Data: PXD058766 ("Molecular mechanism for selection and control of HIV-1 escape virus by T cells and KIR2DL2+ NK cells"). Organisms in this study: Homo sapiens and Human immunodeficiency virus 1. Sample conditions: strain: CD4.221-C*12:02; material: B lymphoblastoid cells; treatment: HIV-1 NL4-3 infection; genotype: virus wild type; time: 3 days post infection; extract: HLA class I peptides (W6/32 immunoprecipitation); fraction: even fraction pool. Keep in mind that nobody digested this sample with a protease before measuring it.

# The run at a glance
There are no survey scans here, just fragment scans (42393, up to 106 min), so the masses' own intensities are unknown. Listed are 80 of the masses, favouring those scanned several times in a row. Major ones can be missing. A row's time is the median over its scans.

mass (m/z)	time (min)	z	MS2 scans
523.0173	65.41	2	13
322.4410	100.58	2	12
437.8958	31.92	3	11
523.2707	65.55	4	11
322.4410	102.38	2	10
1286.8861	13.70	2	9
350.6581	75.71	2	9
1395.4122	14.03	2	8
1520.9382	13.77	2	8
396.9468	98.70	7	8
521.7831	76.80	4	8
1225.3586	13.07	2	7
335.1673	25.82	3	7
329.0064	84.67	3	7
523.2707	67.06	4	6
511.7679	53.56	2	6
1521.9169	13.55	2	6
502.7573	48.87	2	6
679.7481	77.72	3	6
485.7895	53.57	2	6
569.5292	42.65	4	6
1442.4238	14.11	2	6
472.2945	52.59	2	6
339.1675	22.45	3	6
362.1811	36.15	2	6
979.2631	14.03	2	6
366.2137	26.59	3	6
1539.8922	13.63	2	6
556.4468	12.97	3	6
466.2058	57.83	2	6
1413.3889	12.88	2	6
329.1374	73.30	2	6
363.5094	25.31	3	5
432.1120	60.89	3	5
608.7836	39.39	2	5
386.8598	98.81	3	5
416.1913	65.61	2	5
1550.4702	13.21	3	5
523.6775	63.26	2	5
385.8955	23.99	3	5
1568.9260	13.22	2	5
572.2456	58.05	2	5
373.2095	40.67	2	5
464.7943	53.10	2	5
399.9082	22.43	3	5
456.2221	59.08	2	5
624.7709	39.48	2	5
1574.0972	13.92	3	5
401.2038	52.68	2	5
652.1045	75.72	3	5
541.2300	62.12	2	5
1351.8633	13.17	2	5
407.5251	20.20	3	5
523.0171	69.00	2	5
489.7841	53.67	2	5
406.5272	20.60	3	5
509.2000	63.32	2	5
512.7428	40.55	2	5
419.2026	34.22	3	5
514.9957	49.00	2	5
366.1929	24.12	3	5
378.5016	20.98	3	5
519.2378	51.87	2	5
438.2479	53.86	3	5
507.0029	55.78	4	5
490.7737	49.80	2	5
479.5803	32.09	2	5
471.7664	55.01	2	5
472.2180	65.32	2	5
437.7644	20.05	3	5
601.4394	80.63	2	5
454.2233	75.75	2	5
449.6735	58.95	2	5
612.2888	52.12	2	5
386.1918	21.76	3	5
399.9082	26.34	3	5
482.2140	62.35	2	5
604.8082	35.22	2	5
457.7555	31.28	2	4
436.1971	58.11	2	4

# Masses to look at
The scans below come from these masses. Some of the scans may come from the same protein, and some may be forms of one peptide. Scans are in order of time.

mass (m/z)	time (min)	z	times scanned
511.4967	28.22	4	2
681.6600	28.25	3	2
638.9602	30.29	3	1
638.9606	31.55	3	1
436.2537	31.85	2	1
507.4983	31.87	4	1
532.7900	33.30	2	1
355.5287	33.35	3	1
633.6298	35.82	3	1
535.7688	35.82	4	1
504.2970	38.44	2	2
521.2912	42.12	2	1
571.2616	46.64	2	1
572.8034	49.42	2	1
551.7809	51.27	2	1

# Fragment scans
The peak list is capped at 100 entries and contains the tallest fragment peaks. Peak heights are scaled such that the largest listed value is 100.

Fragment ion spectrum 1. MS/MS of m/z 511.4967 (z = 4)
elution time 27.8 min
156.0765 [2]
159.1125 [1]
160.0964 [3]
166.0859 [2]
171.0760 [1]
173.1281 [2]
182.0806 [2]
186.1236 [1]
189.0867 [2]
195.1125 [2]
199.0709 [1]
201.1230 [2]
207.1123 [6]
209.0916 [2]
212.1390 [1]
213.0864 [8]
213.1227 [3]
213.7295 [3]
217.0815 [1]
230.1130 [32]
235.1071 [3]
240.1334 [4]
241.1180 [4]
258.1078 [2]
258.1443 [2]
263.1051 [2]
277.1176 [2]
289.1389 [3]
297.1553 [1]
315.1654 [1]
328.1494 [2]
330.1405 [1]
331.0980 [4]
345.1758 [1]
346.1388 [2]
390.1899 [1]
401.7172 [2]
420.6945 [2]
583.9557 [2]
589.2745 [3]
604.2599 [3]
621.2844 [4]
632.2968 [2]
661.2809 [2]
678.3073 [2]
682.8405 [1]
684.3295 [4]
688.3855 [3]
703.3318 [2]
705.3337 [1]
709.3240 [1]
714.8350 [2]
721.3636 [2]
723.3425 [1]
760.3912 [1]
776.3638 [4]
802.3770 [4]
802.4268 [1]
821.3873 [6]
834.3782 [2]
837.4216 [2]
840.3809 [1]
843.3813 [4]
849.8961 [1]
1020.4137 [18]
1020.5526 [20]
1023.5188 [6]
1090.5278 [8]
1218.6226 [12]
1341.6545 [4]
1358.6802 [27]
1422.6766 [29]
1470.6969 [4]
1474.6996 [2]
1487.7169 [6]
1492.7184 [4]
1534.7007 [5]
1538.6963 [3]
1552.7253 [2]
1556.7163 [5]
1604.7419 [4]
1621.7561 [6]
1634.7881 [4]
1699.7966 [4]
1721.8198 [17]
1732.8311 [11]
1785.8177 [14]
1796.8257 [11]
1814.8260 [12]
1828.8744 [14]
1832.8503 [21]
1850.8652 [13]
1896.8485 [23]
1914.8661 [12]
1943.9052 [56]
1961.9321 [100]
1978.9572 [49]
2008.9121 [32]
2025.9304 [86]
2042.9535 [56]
What each peak is: 2042.9535 p, 230.1130 y2, 1422.6766 y12, 1358.6802 y12-CH4SO, 1896.8485 y16-H2O, 1721.8198 y15-CH4SO, 1785.8177 y15, 1850.8652 y16-CH4SO, 1914.8661 y16, 1218.6226 y10, 1796.8257 b15-NH3, 1090.5278 y9, 213.0864 y2-NH3, 1487.7169 y13-CH4SO, 1534.7007 y13-NH3, 1634.7881 y14-CH4SO, 621.2844 b5, 241.1180 b2-NH3, 240.1334 b2-H2O, 776.3638 y13²⁺, 604.2599 b5-NH3, 258.1443 b2, 703.3318 y12-NH3²⁺, 678.3073 b6, 714.8350 b12²⁺, 328.1494 b3-NH3, 661.2809 b6-NH3, 849.8961 y14²⁺, 345.1758 b3
Sequence: KESFEGM[+15.9949]KMRSTKQEPN (confidence 0.95)
Source protein: Transmembrane protein 87A (TMEM87A, Q8NBN3)

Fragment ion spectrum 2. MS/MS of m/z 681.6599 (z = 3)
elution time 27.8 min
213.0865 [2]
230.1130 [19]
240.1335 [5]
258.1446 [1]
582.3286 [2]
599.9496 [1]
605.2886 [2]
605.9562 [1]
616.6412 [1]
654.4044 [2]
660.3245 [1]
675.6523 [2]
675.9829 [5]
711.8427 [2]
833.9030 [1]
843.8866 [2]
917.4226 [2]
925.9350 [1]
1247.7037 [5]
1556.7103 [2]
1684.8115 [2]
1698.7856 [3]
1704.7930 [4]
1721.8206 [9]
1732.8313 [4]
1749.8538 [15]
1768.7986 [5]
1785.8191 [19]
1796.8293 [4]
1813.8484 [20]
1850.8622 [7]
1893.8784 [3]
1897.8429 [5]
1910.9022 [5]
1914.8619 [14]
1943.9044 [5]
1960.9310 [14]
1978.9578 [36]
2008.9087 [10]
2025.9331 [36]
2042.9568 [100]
What each peak is: 2042.9568 p, 1813.8484 b15, 230.1130 y2, 1785.8191 y15, 1749.8538 b15-CH4SO, 1914.8619 y16, 1721.8206 y15-CH4SO, 1850.8622 y16-CH4SO, 1897.8429 y16-NH3, 1768.7986 y15-NH3, 675.9829 p-NH3³⁺, 240.1335 b2-H2O, 1910.9022 b16, 1796.8293 b15-NH3, 1893.8784 b16-NH3, 1698.7856 y14, 711.8427 y12²⁺, 213.0865 y2-NH3, 1684.8115 b14, 675.6523 p-H2O³⁺, 833.9030 b14-H2O²⁺, 660.3245 p-CH4SO³⁺, 258.1446 b2
Sequence: KESFEGM[+15.9949]KMRSTKQEPN (confidence 0.50) or KESFEGMKM[+15.9949]RSTKQEPN (confidence 0.40)
Source protein: Transmembrane protein 87A (TMEM87A, Q8NBN3)

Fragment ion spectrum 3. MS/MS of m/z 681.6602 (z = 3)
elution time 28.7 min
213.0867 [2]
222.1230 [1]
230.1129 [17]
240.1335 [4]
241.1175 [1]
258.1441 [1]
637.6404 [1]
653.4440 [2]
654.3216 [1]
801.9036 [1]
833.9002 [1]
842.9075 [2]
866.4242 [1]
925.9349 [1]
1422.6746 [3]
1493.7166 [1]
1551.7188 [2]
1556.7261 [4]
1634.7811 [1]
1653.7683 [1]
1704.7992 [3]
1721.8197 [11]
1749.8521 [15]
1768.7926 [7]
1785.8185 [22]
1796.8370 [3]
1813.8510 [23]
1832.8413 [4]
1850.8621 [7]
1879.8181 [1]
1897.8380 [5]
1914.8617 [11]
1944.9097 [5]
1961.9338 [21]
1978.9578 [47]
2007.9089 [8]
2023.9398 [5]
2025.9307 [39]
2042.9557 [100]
Same neutral mass as scan 1, in a different charge state. A modification may sit on another residue here, which would move the fragments between the two sites. Shared peaks include scan 1's b2, y2, y12, y15 and y16.
What each peak is: 2042.9557 p, 1813.8510 b15, 1785.8185 y15, 230.1129 y2, 1749.8521 b15-CH4SO, 1914.8617 y16, 1721.8197 y15-CH4SO, 1768.7926 y15-NH3, 1850.8621 y16-CH4SO, 1897.8380 y16-NH3, 240.1335 b2-H2O, 1422.6746 y12, 1796.8370 b15-NH3, 1551.7188 y13, 213.0867 y2-NH3, 842.9075 b14²⁺, 1634.7811 y14-CH4SO, 258.1441 b2, 241.1175 b2-NH3, 833.9002 b14-H2O²⁺
Sequence: KESFEGMKM[+15.9949]RSTKQEPN (confidence 0.50) or KESFEGM[+15.9949]KMRSTKQEPN (confidence 0.40)
Source protein: Transmembrane protein 87A (TMEM87A, Q8NBN3)

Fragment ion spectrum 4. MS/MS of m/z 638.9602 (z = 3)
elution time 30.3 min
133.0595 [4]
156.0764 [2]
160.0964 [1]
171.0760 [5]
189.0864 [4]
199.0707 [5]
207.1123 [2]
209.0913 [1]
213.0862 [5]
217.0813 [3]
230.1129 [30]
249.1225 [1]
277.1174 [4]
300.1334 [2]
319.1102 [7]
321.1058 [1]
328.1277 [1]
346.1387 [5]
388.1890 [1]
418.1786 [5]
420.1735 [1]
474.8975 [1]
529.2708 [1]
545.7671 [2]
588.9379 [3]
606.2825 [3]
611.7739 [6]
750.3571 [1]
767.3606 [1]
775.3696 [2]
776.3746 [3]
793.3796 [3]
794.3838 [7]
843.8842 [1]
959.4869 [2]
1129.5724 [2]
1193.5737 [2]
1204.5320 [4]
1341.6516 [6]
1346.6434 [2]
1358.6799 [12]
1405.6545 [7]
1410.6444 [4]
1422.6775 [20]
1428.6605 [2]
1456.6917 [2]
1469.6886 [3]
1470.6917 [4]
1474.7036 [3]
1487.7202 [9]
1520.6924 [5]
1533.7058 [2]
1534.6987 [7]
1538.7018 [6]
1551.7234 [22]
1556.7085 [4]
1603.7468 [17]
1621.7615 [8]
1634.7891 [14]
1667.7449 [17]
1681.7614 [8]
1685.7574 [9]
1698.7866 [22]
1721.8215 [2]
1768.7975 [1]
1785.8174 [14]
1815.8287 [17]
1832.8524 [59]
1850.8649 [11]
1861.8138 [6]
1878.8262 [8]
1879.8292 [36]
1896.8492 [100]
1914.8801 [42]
Relative to scan 1, the neutral mass is about 128.10 Da lighter. Shared peaks include that scan's y2, y12 and y15. Shifted by that mass: scan 1's b3 to 217.0813 (b2 here).
What each peak is: 230.1129 y2, 1698.7866 y14, 1551.7234 y13, 1422.6775 y12, 1667.7449 b14-H2O, 1634.7891 y14-CH4SO, 1785.8174 y15, 1358.6799 y12-CH4SO, 1685.7574 b14, 1487.7202 y13-CH4SO, 1621.7615 b14-CH4SO, 1681.7614 y14-NH3, 1534.6987 y13-NH3, 1405.6545 y12-NH3, 1538.7018 b13-H2O, 213.0862 y2-NH3, 346.1387 b3-H2O, 199.0707 b2-H2O, 133.0595 y1, 1410.6444 b12-H2O, 189.0864 a2, 1556.7085 b13, 217.0813 b2, 1721.8215 y15-CH4SO, 1533.7058 y13-H2O, 1428.6605 b12, 545.7671 y9²⁺, 959.4869 y8, 767.3606 y13-H2O²⁺, 1768.7975 y15-NH3
Sequence: ESFEGM[+15.9949]KMRSTKQEPN (confidence 0.80) or ESFEGMKM[+15.9949]RSTKQEPN (confidence 0.20)
Source protein: Transmembrane protein 87A (TMEM87A, Q8NBN3)

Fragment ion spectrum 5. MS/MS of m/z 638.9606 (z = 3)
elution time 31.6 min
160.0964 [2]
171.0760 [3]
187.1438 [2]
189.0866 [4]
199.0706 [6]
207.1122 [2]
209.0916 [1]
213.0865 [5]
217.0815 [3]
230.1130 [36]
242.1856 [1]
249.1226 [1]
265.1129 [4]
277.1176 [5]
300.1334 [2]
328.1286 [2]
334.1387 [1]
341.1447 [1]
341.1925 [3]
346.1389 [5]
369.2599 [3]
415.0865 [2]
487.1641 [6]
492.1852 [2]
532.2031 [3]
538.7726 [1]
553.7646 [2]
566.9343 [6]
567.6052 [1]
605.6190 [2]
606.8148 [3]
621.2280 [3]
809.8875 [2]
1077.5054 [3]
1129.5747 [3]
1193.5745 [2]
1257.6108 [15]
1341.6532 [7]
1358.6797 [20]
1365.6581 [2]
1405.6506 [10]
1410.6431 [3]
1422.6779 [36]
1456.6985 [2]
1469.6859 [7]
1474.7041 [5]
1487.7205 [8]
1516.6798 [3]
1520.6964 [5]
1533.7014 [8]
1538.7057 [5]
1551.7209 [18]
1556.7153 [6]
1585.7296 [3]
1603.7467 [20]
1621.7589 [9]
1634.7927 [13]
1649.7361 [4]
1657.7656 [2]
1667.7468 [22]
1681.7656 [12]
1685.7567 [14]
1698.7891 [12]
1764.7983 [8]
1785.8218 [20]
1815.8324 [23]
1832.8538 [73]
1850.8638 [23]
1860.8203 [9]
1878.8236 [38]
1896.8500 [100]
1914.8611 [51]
Against scan 1, this peptide measures about 128.10 Da lighter. The peaks in common include that scan's y2, y12 and y15. Shifted by that mass: that scan's b3 to 217.0815 (b2 here).
What each peak is: 1914.8611 p, 230.1130 y2, 1422.6779 y12, 1667.7468 b14-H2O, 1358.6797 y12-CH4SO, 1785.8218 y15, 1551.7209 y13, 1685.7567 b14, 1634.7927 y14-CH4SO, 1698.7891 y14, 1681.7656 y14-NH3, 1405.6506 y12-NH3, 1621.7589 b14-CH4SO, 1487.7205 y13-CH4SO, 1764.7983 b15-H2O, 1533.7014 y13-H2O, 566.9343 y14³⁺, 1556.7153 b13, 199.0706 b2-H2O, 346.1389 b3-H2O, 1538.7057 b13-H2O, 213.0865 y2-NH3, 189.0866 a2, 532.2031 b5-H2O, 217.0815 b2, 1410.6431 b12-H2O, 1365.6581 y11, 553.7646 y9²⁺, 1657.7656 a14, 334.1387 int. FEG, 341.1447 y3-H2O
Sequence: ESFEGMKM[+15.9949]RSTKQEPN (confidence 0.98)
Source protein: Transmembrane protein 87A (TMEM87A, Q8NBN3)

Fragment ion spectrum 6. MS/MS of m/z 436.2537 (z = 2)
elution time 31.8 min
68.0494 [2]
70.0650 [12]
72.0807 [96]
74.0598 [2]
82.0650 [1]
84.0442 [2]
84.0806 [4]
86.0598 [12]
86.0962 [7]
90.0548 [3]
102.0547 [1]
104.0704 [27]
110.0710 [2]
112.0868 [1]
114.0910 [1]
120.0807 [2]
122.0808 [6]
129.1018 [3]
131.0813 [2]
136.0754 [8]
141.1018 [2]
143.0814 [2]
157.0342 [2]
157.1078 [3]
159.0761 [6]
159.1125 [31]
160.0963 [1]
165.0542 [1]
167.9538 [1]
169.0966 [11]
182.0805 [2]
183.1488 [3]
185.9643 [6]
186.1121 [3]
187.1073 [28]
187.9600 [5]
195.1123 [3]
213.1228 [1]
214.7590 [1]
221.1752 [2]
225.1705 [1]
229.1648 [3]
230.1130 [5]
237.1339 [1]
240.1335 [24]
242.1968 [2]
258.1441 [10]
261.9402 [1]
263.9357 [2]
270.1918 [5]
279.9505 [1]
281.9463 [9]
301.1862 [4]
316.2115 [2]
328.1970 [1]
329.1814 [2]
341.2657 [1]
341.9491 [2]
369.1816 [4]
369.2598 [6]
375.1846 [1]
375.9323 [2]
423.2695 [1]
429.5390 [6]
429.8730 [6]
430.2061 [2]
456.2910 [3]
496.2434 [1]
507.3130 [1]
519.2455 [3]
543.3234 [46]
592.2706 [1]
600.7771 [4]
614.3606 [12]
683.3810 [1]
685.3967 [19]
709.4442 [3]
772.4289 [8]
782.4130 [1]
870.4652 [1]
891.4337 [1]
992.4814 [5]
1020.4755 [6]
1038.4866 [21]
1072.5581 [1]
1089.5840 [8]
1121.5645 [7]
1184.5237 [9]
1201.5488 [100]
What each peak is: 72.0807 V immonium, 543.3234 y5, 159.1125 a2, 187.1073 b2, 240.1335 b3-H2O, 685.3967 y7, 70.0650 P immonium, 614.3606 y6, 169.0966 b2-H2O, 258.1441 b3, 772.4289 y8, 159.0761 int. SA, 230.1130 int. SAA, 301.1862 a4, 90.0548 y1, 143.0814 int. AA, 131.0813 int. SA-CO, 329.1814 b4, 74.0598 T immonium, 112.0868 R-NH3 immonium, 683.3810 b7
Sequence: VSAAPRTVA (confidence 0.99)
Source protein: HLA class II histocompatibility antigen, DP beta 1 chain (HLA-DPB1, P04440)

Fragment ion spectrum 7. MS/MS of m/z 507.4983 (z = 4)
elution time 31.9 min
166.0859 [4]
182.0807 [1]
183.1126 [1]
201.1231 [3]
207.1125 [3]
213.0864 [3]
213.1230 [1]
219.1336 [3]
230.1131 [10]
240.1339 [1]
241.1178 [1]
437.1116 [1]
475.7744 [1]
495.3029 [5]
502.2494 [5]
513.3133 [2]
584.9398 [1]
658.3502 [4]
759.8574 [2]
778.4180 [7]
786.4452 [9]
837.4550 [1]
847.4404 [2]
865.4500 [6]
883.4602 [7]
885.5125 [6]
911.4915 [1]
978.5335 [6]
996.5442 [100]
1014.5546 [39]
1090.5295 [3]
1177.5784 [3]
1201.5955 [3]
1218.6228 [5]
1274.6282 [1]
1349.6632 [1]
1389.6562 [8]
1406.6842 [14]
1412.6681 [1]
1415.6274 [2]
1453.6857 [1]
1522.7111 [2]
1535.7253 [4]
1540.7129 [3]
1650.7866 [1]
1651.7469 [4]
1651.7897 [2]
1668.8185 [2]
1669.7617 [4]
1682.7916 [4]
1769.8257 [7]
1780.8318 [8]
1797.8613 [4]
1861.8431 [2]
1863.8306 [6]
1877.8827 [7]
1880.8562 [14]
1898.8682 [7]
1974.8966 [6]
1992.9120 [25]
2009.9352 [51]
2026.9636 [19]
Relative to scan 1, the neutral mass is about 15.99 Da lighter. Shared peaks include that scan's y2, y9 and y10. Moved by the same mass: scan 1's y12 to 1406.6842, y15 to 1769.8257, y16 to 1898.8682.
What each peak is: 2026.9636 p, 1406.6842 y12, 1880.8562 y16-H2O, 230.1131 y2, 1780.8318 b15-NH3, 1389.6562 y12-NH3, 1877.8827 b16-NH3, 1769.8257 y15, 1898.8682 y16, 1218.6228 y10, 1535.7253 y13, 1797.8613 b15, 1682.7916 y14, 213.0864 y2-NH3, 1201.5955 y10-NH3, 1090.5295 y9, 1651.7897 b14-NH3, 1668.8185 b14, 759.8574 y13-NH3²⁺, 241.1178 b2-NH3, 1349.6632 y11, 1412.6681 b12, 240.1339 b2-H2O
Sequence: KESFEGMKMRSTKQEPN (confidence 0.99)
Source protein: Transmembrane protein 87A (TMEM87A, Q8NBN3)

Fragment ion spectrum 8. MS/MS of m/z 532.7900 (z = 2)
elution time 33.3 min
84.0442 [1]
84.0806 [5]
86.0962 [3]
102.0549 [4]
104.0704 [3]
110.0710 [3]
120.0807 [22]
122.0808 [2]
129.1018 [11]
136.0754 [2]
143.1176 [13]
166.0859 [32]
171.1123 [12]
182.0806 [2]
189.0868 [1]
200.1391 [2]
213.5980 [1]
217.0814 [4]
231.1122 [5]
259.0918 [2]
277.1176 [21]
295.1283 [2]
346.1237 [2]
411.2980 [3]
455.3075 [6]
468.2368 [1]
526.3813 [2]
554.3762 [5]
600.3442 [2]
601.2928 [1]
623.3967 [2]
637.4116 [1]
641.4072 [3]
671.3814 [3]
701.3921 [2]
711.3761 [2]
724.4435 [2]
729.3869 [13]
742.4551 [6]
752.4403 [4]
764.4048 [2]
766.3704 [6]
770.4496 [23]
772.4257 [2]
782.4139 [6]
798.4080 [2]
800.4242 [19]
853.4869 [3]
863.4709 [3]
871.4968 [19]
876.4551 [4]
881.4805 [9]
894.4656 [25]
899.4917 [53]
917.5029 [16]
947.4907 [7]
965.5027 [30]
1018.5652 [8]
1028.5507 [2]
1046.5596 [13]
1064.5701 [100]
What each peak is: 1064.5701 p, 899.4917 b8, 166.0859 y1, 965.5027 y8, 894.4656 y7, 770.4496 b7, 120.0807 F immonium, 277.1176 y2-H2O, 871.4968 a8, 143.1176 a2, 171.1123 b2, 881.4805 b8-H2O, 947.4907 y8-H2O, 766.3704 y6, 742.4551 a7, 455.3075 b4, 84.0806 K-NH3 immonium, 554.3762 b5, 876.4551 y7-H2O, 752.4403 b7-H2O, 217.0814 int. SE, 102.0549 E immonium, 641.4072 b6, 346.1237 int. SEE, 295.1283 y2, 259.0918 int. EE, 200.1391 int. AK, 623.3967 b6-H2O, 526.3813 a5, 189.0868 int. SE-CO, 84.0442 E-H2O immonium
Sequence: VAKRVSEEF (confidence 0.99)
Source protein: ATP-dependent RNA helicase DHX8 (DHX8, Q14562)

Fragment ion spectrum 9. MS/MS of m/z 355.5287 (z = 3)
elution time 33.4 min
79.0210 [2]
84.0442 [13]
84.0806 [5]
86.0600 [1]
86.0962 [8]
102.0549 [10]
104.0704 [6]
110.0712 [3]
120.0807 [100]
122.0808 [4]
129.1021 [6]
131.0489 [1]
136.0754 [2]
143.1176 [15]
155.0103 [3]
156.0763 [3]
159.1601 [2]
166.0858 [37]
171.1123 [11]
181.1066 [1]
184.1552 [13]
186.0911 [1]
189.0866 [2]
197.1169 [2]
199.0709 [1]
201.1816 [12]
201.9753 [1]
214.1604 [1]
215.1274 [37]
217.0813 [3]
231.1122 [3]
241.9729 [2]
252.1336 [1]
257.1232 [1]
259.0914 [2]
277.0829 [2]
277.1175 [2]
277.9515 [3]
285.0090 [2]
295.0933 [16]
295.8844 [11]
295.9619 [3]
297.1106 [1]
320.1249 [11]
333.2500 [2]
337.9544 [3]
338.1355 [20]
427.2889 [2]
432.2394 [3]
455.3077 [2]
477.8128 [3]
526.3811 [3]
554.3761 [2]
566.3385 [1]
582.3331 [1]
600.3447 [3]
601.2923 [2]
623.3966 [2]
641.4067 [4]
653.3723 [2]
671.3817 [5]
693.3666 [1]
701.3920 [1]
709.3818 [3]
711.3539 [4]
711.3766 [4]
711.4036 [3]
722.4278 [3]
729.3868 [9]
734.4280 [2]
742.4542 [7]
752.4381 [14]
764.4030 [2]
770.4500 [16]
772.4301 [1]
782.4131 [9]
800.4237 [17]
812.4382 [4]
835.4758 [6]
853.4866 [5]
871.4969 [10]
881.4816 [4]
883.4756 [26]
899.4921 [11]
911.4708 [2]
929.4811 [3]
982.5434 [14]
The same neutral mass as scan 8, at another charge and at about the same time. The peaks in common include that scan's b2, b4, b5, b6, b7, b8 and y1.
What each peak is: 120.0807 F immonium, 166.0858 y1, 770.4500 b7, 143.1176 a2, 752.4381 b7-H2O, 84.0442 E-H2O immonium, 899.4921 b8, 171.1123 b2, 871.4969 a8, 102.0549 E immonium, 742.4542 a7, 84.0806 K-NH3 immonium, 881.4816 b8-H2O, 641.4067 b6, 526.3811 a5, 455.3077 b4, 623.3966 b6-H2O, 277.1175 y2-H2O, 554.3761 b5
Sequence: VAKRVSEEF (confidence 0.99)
Source protein: ATP-dependent RNA helicase DHX8 (DHX8, Q14562)

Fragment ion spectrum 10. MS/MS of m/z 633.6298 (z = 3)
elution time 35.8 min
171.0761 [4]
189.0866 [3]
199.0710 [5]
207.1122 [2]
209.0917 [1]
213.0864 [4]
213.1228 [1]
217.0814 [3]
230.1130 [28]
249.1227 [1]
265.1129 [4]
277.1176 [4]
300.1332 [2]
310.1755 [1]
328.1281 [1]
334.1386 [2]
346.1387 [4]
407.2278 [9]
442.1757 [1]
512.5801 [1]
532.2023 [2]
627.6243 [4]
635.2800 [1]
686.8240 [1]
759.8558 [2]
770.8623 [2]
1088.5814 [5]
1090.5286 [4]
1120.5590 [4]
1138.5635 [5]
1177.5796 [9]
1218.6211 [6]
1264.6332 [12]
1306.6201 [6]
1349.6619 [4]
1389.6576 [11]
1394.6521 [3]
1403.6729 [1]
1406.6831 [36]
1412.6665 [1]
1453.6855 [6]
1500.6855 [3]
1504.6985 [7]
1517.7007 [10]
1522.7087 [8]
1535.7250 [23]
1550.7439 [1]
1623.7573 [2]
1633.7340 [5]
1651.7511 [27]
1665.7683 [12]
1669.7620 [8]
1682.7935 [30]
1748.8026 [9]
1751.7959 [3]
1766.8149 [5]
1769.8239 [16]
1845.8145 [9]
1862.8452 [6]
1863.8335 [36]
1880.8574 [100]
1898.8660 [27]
Compared with scan 5, the neutral mass is about 15.99 Da lighter. Shared peaks include that scan's b2 and y2. Moved by the same mass: scan 5's b14 to 1669.7620, y11 to 1349.6619, y12 to 1406.6831, y13 to 1535.7250, y14 to 1682.7935.
What each peak is: 1406.6831 y12, 1682.7935 y14, 230.1130 y2, 1651.7511 b14-H2O, 1898.8660 p, 1535.7250 y13, 1769.8239 y15, 1665.7683 y14-NH3, 1389.6576 y12-NH3, 1748.8026 b15-H2O, 1522.7087 b13-H2O, 1669.7620 b14, 1218.6211 y10, 1766.8149 b15, 199.0710 b2-H2O, 213.0864 y2-NH3, 627.6243 p-H2O³⁺, 346.1387 b3-H2O, 277.1176 int. FE, 1349.6619 y11, 1090.5286 y9, 189.0866 a2, 217.0814 b2, 1394.6521 b12-H2O, 770.8623 b13²⁺, 334.1386 int. FEG, 532.2023 b5-H2O, 759.8558 y13-NH3²⁺, 512.5801 y13³⁺, 249.1227 int. FE-CO, 1412.6665 b12
Sequence: ESFEGMKMRSTKQEPN (confidence 0.99)
Source protein: Transmembrane protein 87A (TMEM87A, Q8NBN3)

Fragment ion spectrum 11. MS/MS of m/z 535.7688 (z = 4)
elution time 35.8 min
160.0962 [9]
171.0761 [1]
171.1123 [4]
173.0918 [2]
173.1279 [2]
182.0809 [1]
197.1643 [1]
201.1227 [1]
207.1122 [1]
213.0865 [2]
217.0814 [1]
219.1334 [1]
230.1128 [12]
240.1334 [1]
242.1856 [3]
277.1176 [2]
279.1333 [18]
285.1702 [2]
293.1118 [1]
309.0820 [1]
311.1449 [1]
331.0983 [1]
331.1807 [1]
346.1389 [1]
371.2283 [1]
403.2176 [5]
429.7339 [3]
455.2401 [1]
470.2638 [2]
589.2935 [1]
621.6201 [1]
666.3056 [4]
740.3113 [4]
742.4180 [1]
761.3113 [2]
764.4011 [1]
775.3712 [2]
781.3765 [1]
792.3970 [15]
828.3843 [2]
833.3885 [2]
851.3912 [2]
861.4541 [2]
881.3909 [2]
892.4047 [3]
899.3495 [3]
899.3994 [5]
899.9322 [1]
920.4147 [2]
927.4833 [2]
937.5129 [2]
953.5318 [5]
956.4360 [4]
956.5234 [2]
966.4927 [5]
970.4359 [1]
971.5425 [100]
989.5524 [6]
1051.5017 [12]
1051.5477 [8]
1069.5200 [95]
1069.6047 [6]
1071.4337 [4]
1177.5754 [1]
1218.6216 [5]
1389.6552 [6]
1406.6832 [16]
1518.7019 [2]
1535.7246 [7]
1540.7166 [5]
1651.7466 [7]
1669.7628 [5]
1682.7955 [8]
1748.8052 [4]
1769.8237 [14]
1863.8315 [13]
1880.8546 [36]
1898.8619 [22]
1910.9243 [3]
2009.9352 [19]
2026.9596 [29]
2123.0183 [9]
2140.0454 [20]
Against scan 7, the neutral mass is about 113.08 Da heavier. Shared peaks include that scan's y2, y10, y12, y13, y14, y15 and y16. Moved by the same mass: that scan's b15 to 1910.9243 (b16 here).
What each peak is: 1880.8546 y16-H2O, 2026.9596 y17, 1898.8619 y16, 2140.0454 p, 2009.9352 y17-NH3, 1406.6832 y12, 1769.8237 y15, 230.1128 y2, 1682.7955 y14, 1535.7246 y13, 1389.6552 y12-NH3, 1218.6216 y10, 1910.9243 b16, 242.1856 b2, 213.0865 y2-NH3, 1518.7019 y13-NH3, 833.3885 y14-NH3²⁺, 371.2283 b3
Sequence: LKESFEGMKMRSTKQEPN (confidence 0.90)
Source protein: Transmembrane protein 87A (TMEM87A, Q8NBN3)

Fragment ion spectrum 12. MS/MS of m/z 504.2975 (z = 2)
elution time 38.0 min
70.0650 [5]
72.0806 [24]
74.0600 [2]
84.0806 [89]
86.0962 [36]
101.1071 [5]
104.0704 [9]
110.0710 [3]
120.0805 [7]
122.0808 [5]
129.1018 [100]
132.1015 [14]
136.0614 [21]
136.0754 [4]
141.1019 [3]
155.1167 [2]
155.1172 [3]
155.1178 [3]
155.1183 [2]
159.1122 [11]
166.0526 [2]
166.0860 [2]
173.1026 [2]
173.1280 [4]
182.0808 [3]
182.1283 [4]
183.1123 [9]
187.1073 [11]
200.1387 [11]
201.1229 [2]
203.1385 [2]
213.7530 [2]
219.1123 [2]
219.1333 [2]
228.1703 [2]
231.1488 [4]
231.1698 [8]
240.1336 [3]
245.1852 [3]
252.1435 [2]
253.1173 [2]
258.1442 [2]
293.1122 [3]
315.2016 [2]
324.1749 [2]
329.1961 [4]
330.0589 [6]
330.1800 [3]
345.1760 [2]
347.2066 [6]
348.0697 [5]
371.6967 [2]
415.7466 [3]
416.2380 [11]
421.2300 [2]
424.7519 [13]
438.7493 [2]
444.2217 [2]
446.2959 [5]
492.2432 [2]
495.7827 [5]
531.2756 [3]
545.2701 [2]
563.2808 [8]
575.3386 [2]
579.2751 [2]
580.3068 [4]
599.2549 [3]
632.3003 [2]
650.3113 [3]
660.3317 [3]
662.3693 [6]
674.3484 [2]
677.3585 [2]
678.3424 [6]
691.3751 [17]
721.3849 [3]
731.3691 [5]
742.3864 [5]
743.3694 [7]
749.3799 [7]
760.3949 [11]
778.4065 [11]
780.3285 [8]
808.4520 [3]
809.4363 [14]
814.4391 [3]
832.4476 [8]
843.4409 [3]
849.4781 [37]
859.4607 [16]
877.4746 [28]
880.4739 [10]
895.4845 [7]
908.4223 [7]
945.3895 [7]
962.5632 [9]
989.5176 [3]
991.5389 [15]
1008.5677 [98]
What each peak is: 84.0806 K-NH3 immonium, 86.0962 L/I immonium, 859.4607 b8-NH3, 132.1015 y1, 200.1387 b2, 183.1123 b2-NH3, 120.0805 F immonium, 347.2066 b3, 495.7827 p-NH3²⁺, 101.1071 a1, 329.1961 b3-H2O, 182.1283 b2-H2O, 330.1800 b3-NH3, 245.1852 y2, 808.4520 y7, 438.7493 b8²⁺, 444.2217 b4-NH3
Sequence: KAFNKSSIL (confidence 0.90)
Source protein: Zinc finger protein 43 (ZNF43, P17038) (or a close relative)

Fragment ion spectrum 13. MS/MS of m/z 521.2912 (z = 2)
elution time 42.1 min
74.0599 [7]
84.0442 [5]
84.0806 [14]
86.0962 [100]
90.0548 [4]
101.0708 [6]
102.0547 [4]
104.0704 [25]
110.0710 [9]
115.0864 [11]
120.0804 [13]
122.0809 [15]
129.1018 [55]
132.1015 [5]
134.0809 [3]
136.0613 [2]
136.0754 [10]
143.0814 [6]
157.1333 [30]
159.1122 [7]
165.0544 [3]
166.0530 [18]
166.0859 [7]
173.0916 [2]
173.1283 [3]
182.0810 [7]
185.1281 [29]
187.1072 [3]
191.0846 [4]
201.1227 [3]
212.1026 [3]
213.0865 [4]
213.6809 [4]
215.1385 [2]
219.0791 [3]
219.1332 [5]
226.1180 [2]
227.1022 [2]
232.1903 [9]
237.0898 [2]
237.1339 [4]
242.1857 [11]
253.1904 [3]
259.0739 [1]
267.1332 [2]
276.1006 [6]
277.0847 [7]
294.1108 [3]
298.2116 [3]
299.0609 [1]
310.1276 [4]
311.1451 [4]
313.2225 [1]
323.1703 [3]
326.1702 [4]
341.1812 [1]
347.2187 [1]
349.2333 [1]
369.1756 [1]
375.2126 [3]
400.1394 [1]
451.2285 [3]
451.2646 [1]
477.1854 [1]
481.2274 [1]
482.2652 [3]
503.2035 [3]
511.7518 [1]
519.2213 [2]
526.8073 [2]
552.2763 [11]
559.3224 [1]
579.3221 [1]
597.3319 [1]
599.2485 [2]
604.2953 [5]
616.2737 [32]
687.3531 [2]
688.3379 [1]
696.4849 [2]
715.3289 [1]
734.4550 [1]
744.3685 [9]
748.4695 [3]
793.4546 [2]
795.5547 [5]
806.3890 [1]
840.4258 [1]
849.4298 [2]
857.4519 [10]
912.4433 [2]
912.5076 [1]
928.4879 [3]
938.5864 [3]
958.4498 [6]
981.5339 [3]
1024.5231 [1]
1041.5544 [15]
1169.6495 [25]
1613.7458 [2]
What each peak is: 86.0962 L/I immonium, 616.2737 y5, 157.1333 a2, 185.1281 b2, 166.0530 y1, 84.0806 K-NH3 immonium, 552.2763 y5-CH4SO, 857.4519 y7, 744.3685 y6, 277.0847 y2-NH3, 101.0708 Q immonium, 276.1006 y2-H2O, 84.0442 Q-NH3 immonium, 102.0547 y1-CH4SO, 323.1703 int. PPQ, 294.1108 y2, 928.4879 y8, 451.2285 int. PPQQ, 298.2116 b3, 748.4695 b7, 793.4546 y7-CH4SO, 599.2485 y5-NH3, 519.2213 y4, 451.2646 int. KPPQ, 840.4258 y7-NH3, 313.2225 int. AIK
Sequence: LAIKPPQQM[+15.9949] (confidence 0.99)
Source protein: Cyclin-dependent kinase 11A (CDK11A, Q9UQ88) (or a close relative)

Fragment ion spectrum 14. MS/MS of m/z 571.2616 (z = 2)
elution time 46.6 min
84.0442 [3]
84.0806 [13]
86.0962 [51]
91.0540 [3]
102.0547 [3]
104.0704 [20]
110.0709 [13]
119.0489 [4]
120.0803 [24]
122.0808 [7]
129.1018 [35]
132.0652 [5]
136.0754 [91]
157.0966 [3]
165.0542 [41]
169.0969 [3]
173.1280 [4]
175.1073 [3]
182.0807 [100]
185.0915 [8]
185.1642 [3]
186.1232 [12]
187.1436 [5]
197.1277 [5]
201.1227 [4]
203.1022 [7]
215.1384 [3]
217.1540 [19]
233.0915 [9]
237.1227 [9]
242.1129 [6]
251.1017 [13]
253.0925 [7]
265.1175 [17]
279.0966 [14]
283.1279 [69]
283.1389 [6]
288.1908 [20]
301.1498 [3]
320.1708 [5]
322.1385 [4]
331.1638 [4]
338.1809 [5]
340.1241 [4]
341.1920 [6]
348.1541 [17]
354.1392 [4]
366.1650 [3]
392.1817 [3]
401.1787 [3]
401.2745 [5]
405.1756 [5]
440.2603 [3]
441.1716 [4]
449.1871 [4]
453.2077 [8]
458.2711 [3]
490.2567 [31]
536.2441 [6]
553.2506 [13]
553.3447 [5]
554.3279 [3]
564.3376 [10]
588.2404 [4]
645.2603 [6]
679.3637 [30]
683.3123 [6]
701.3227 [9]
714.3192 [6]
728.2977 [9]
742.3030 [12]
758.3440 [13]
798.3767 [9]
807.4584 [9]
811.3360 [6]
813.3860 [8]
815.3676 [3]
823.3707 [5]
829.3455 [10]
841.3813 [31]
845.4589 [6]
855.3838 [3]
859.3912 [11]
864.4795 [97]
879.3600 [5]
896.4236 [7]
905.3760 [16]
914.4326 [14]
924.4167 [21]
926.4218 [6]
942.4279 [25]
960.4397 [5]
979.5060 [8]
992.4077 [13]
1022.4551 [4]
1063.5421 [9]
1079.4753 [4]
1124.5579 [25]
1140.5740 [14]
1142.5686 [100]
What each peak is: 182.0807 y1, 136.0754 Y immonium, 283.1279 y2, 86.0962 L/I immonium, 841.3813 b8-H2O, 942.4279 b9-H2O, 120.0803 F immonium, 265.1175 y2-H2O, 110.0709 H immonium, 758.3440 b7, 859.3912 b8, 701.3227 b6, 453.2077 b4, 536.2441 b5-H2O, 683.3123 b6-H2O, 338.1809 b3, 320.1708 b3-H2O, 960.4397 b9, 173.1280 a2, 201.1227 b2, 354.1392 int. HDT, 340.1241 int. SHD, 441.1716 int. SHDT, 366.1650 y3-H2O
Sequence: ISHDTFGTTY (confidence 0.99)
Source protein: Ribosome production factor 2 homolog (RPF2, Q9H7B2)

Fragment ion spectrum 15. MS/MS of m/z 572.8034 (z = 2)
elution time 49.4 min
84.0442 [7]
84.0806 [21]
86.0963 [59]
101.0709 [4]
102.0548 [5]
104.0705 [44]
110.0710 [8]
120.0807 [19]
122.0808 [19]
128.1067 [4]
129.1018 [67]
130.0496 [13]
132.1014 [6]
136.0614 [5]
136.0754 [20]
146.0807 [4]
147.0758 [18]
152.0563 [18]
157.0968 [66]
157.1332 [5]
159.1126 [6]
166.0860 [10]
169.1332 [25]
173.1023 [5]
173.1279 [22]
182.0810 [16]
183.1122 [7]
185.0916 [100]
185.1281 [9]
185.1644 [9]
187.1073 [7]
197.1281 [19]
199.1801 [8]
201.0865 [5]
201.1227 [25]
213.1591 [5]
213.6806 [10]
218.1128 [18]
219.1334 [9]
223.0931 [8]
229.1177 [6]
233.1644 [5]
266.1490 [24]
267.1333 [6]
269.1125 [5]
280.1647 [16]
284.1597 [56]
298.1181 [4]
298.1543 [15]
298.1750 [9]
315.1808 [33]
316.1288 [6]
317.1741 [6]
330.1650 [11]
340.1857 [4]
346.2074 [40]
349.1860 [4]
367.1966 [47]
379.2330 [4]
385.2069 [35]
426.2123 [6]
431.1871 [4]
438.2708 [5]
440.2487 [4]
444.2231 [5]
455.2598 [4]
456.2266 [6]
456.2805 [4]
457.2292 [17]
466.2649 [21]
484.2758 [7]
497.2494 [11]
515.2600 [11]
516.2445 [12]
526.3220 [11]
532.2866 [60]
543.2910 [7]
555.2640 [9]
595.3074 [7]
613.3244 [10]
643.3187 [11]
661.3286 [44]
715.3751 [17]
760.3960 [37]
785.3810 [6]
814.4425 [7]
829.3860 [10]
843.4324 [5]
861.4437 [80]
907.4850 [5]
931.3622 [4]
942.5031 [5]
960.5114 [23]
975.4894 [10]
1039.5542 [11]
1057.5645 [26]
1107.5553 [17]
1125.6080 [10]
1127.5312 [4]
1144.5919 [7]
What each peak is: 185.0916 b2, 861.4437 y7, 157.0968 a2, 532.2866 y4, 284.1597 b3, 367.1966 b4-H2O, 661.3286 y5, 346.2074 y3, 760.3960 y6, 385.2069 b4, 315.1808 int. WK, 1057.5645 y9, 201.1227 int. VT, 169.1332 int. PV-CO, 266.1490 b3-H2O, 960.5114 y8, 173.1279 int. VT-CO, 466.2649 b5-H2O, 84.0806 K-NH3 immonium, 197.1281 int. PV, 147.0758 y1, 218.1128 y2, 280.1647 int. PVT-H2O, 130.0496 y1-NH3, 516.2445 int. TVEW, 515.2600 y4-NH3, 643.3187 y5-H2O, 1039.5542 y9-H2O, 330.1650 int. TVE, 298.1750 int. PVT, 1144.5919 p, 484.2758 b5, 84.0442 E-H2O immonium, 543.2910 int. VEWK, 595.3074 b6-H2O, 183.1122 int. VT-H2O, 316.1288 int. EW, 229.1177 int. VE, 426.2123 int. EWK-H2O, 201.0865 y2-NH3, 444.2231 int. EWK, 102.0548 E immonium, 942.5031 y8-H2O, 843.4324 y7-H2O, 101.0709 Q immonium, 298.1181 int. EW-H2O, 456.2805 a5
Sequence: SPVTVEWKAQ (confidence 0.99)
Source protein: HLA class II histocompatibility antigen, DP beta 1 chain (HLA-DPB1, P04440)

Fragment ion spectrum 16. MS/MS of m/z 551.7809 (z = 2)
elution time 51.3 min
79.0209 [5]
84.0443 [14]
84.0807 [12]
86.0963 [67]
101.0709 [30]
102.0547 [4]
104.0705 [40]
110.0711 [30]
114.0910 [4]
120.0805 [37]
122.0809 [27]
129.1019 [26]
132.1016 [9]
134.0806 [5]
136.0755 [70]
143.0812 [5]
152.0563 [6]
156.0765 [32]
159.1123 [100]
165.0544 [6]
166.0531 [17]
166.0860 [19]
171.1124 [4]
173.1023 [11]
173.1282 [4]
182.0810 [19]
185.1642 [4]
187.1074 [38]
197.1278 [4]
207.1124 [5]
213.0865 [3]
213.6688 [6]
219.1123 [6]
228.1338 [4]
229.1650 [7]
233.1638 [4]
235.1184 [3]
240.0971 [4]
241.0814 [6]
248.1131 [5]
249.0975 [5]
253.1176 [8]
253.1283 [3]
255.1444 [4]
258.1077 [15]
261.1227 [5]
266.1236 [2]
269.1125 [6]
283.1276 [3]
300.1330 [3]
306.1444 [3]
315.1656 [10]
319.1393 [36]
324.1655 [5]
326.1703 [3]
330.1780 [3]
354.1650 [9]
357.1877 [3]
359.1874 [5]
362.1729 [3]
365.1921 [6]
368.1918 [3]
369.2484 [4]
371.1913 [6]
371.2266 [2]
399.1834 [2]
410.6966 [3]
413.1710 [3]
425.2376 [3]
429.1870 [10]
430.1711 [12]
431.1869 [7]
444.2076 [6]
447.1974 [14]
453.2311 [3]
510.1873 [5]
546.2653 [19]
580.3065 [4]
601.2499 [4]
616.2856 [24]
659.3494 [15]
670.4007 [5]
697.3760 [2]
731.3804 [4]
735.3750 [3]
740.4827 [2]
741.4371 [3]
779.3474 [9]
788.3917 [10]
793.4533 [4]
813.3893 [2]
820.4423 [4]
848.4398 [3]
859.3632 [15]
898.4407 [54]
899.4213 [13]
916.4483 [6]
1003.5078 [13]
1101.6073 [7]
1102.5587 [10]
What each peak is: 159.1123 a2, 136.0755 Y immonium, 86.0963 L/I immonium, 898.4407 y7-H2O, 187.1074 b2, 319.1393 y2, 110.0711 H immonium, 101.0709 Q immonium, 182.0810 y1, 546.2653 y4, 258.1077 int. QE, 659.3494 y5, 84.0443 E-H2O immonium, 447.1974 y3, 899.4213 y7-NH3, 430.1711 y3-NH3, 429.1870 y3-H2O, 315.1656 b3, 788.3917 y6, 916.4483 y7, 444.2076 b4, 371.1913 int. QEL, 365.1921 int. VQH, 102.0547 E immonium, 228.1338 int. VQ, 240.0971 int. QE-H2O, 330.1780 y5²⁺, 266.1236 int. QH
Sequence: SVQELVQHY (confidence 0.99)
Source protein: Tyrosine-protein kinase Fgr (FGR, P09769)

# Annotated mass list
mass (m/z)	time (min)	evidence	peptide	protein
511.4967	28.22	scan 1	KESFEGM[+15.9949]KMRSTKQEPN	TMEM87A
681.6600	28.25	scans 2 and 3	KESFEGMKM[+15.9949]RSTKQEPN (site uncertain)	TMEM87A
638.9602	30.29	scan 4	ESFEGM[+15.9949]KMRSTKQEPN (site uncertain)	TMEM87A
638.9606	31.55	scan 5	ESFEGMKM[+15.9949]RSTKQEPN	TMEM87A
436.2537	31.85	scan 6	VSAAPRTVA	HLA-DPB1
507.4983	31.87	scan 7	KESFEGMKMRSTKQEPN	TMEM87A
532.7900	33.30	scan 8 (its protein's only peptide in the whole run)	VAKRVSEEF	DHX8 (rests on one peptide)
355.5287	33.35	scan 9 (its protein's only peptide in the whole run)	VAKRVSEEF	DHX8 (rests on one peptide)
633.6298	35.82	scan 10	ESFEGMKMRSTKQEPN	TMEM87A
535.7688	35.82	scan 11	LKESFEGMKMRSTKQEPN	TMEM87A
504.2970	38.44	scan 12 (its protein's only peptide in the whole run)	KAFNKSSIL	ZNF43 (or a close relative) (rests on one peptide)
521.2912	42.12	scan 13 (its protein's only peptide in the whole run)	LAIKPPQQM[+15.9949]	CDK11A (or a close relative) (rests on one peptide)
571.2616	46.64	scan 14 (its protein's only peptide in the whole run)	ISHDTFGTTY	RPF2 (rests on one peptide)
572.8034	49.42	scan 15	SPVTVEWKAQ	HLA-DPB1
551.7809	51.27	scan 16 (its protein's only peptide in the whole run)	SVQELVQHY	FGR (rests on one peptide)

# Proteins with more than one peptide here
- Scans 1, 2, 3, 4, 5, 7, 10 and 11: 3 peptides of Transmembrane protein 87A (TMEM87A, Q8NBN3). These scans cover residues 488-505 of its 555 residues.
- Scans 6 and 15: 2 peptides of HLA class II histocompatibility antigen, DP beta 1 chain (HLA-DPB1, P04440). These scans cover residues 6-14 and 209-218 of its 258 residues.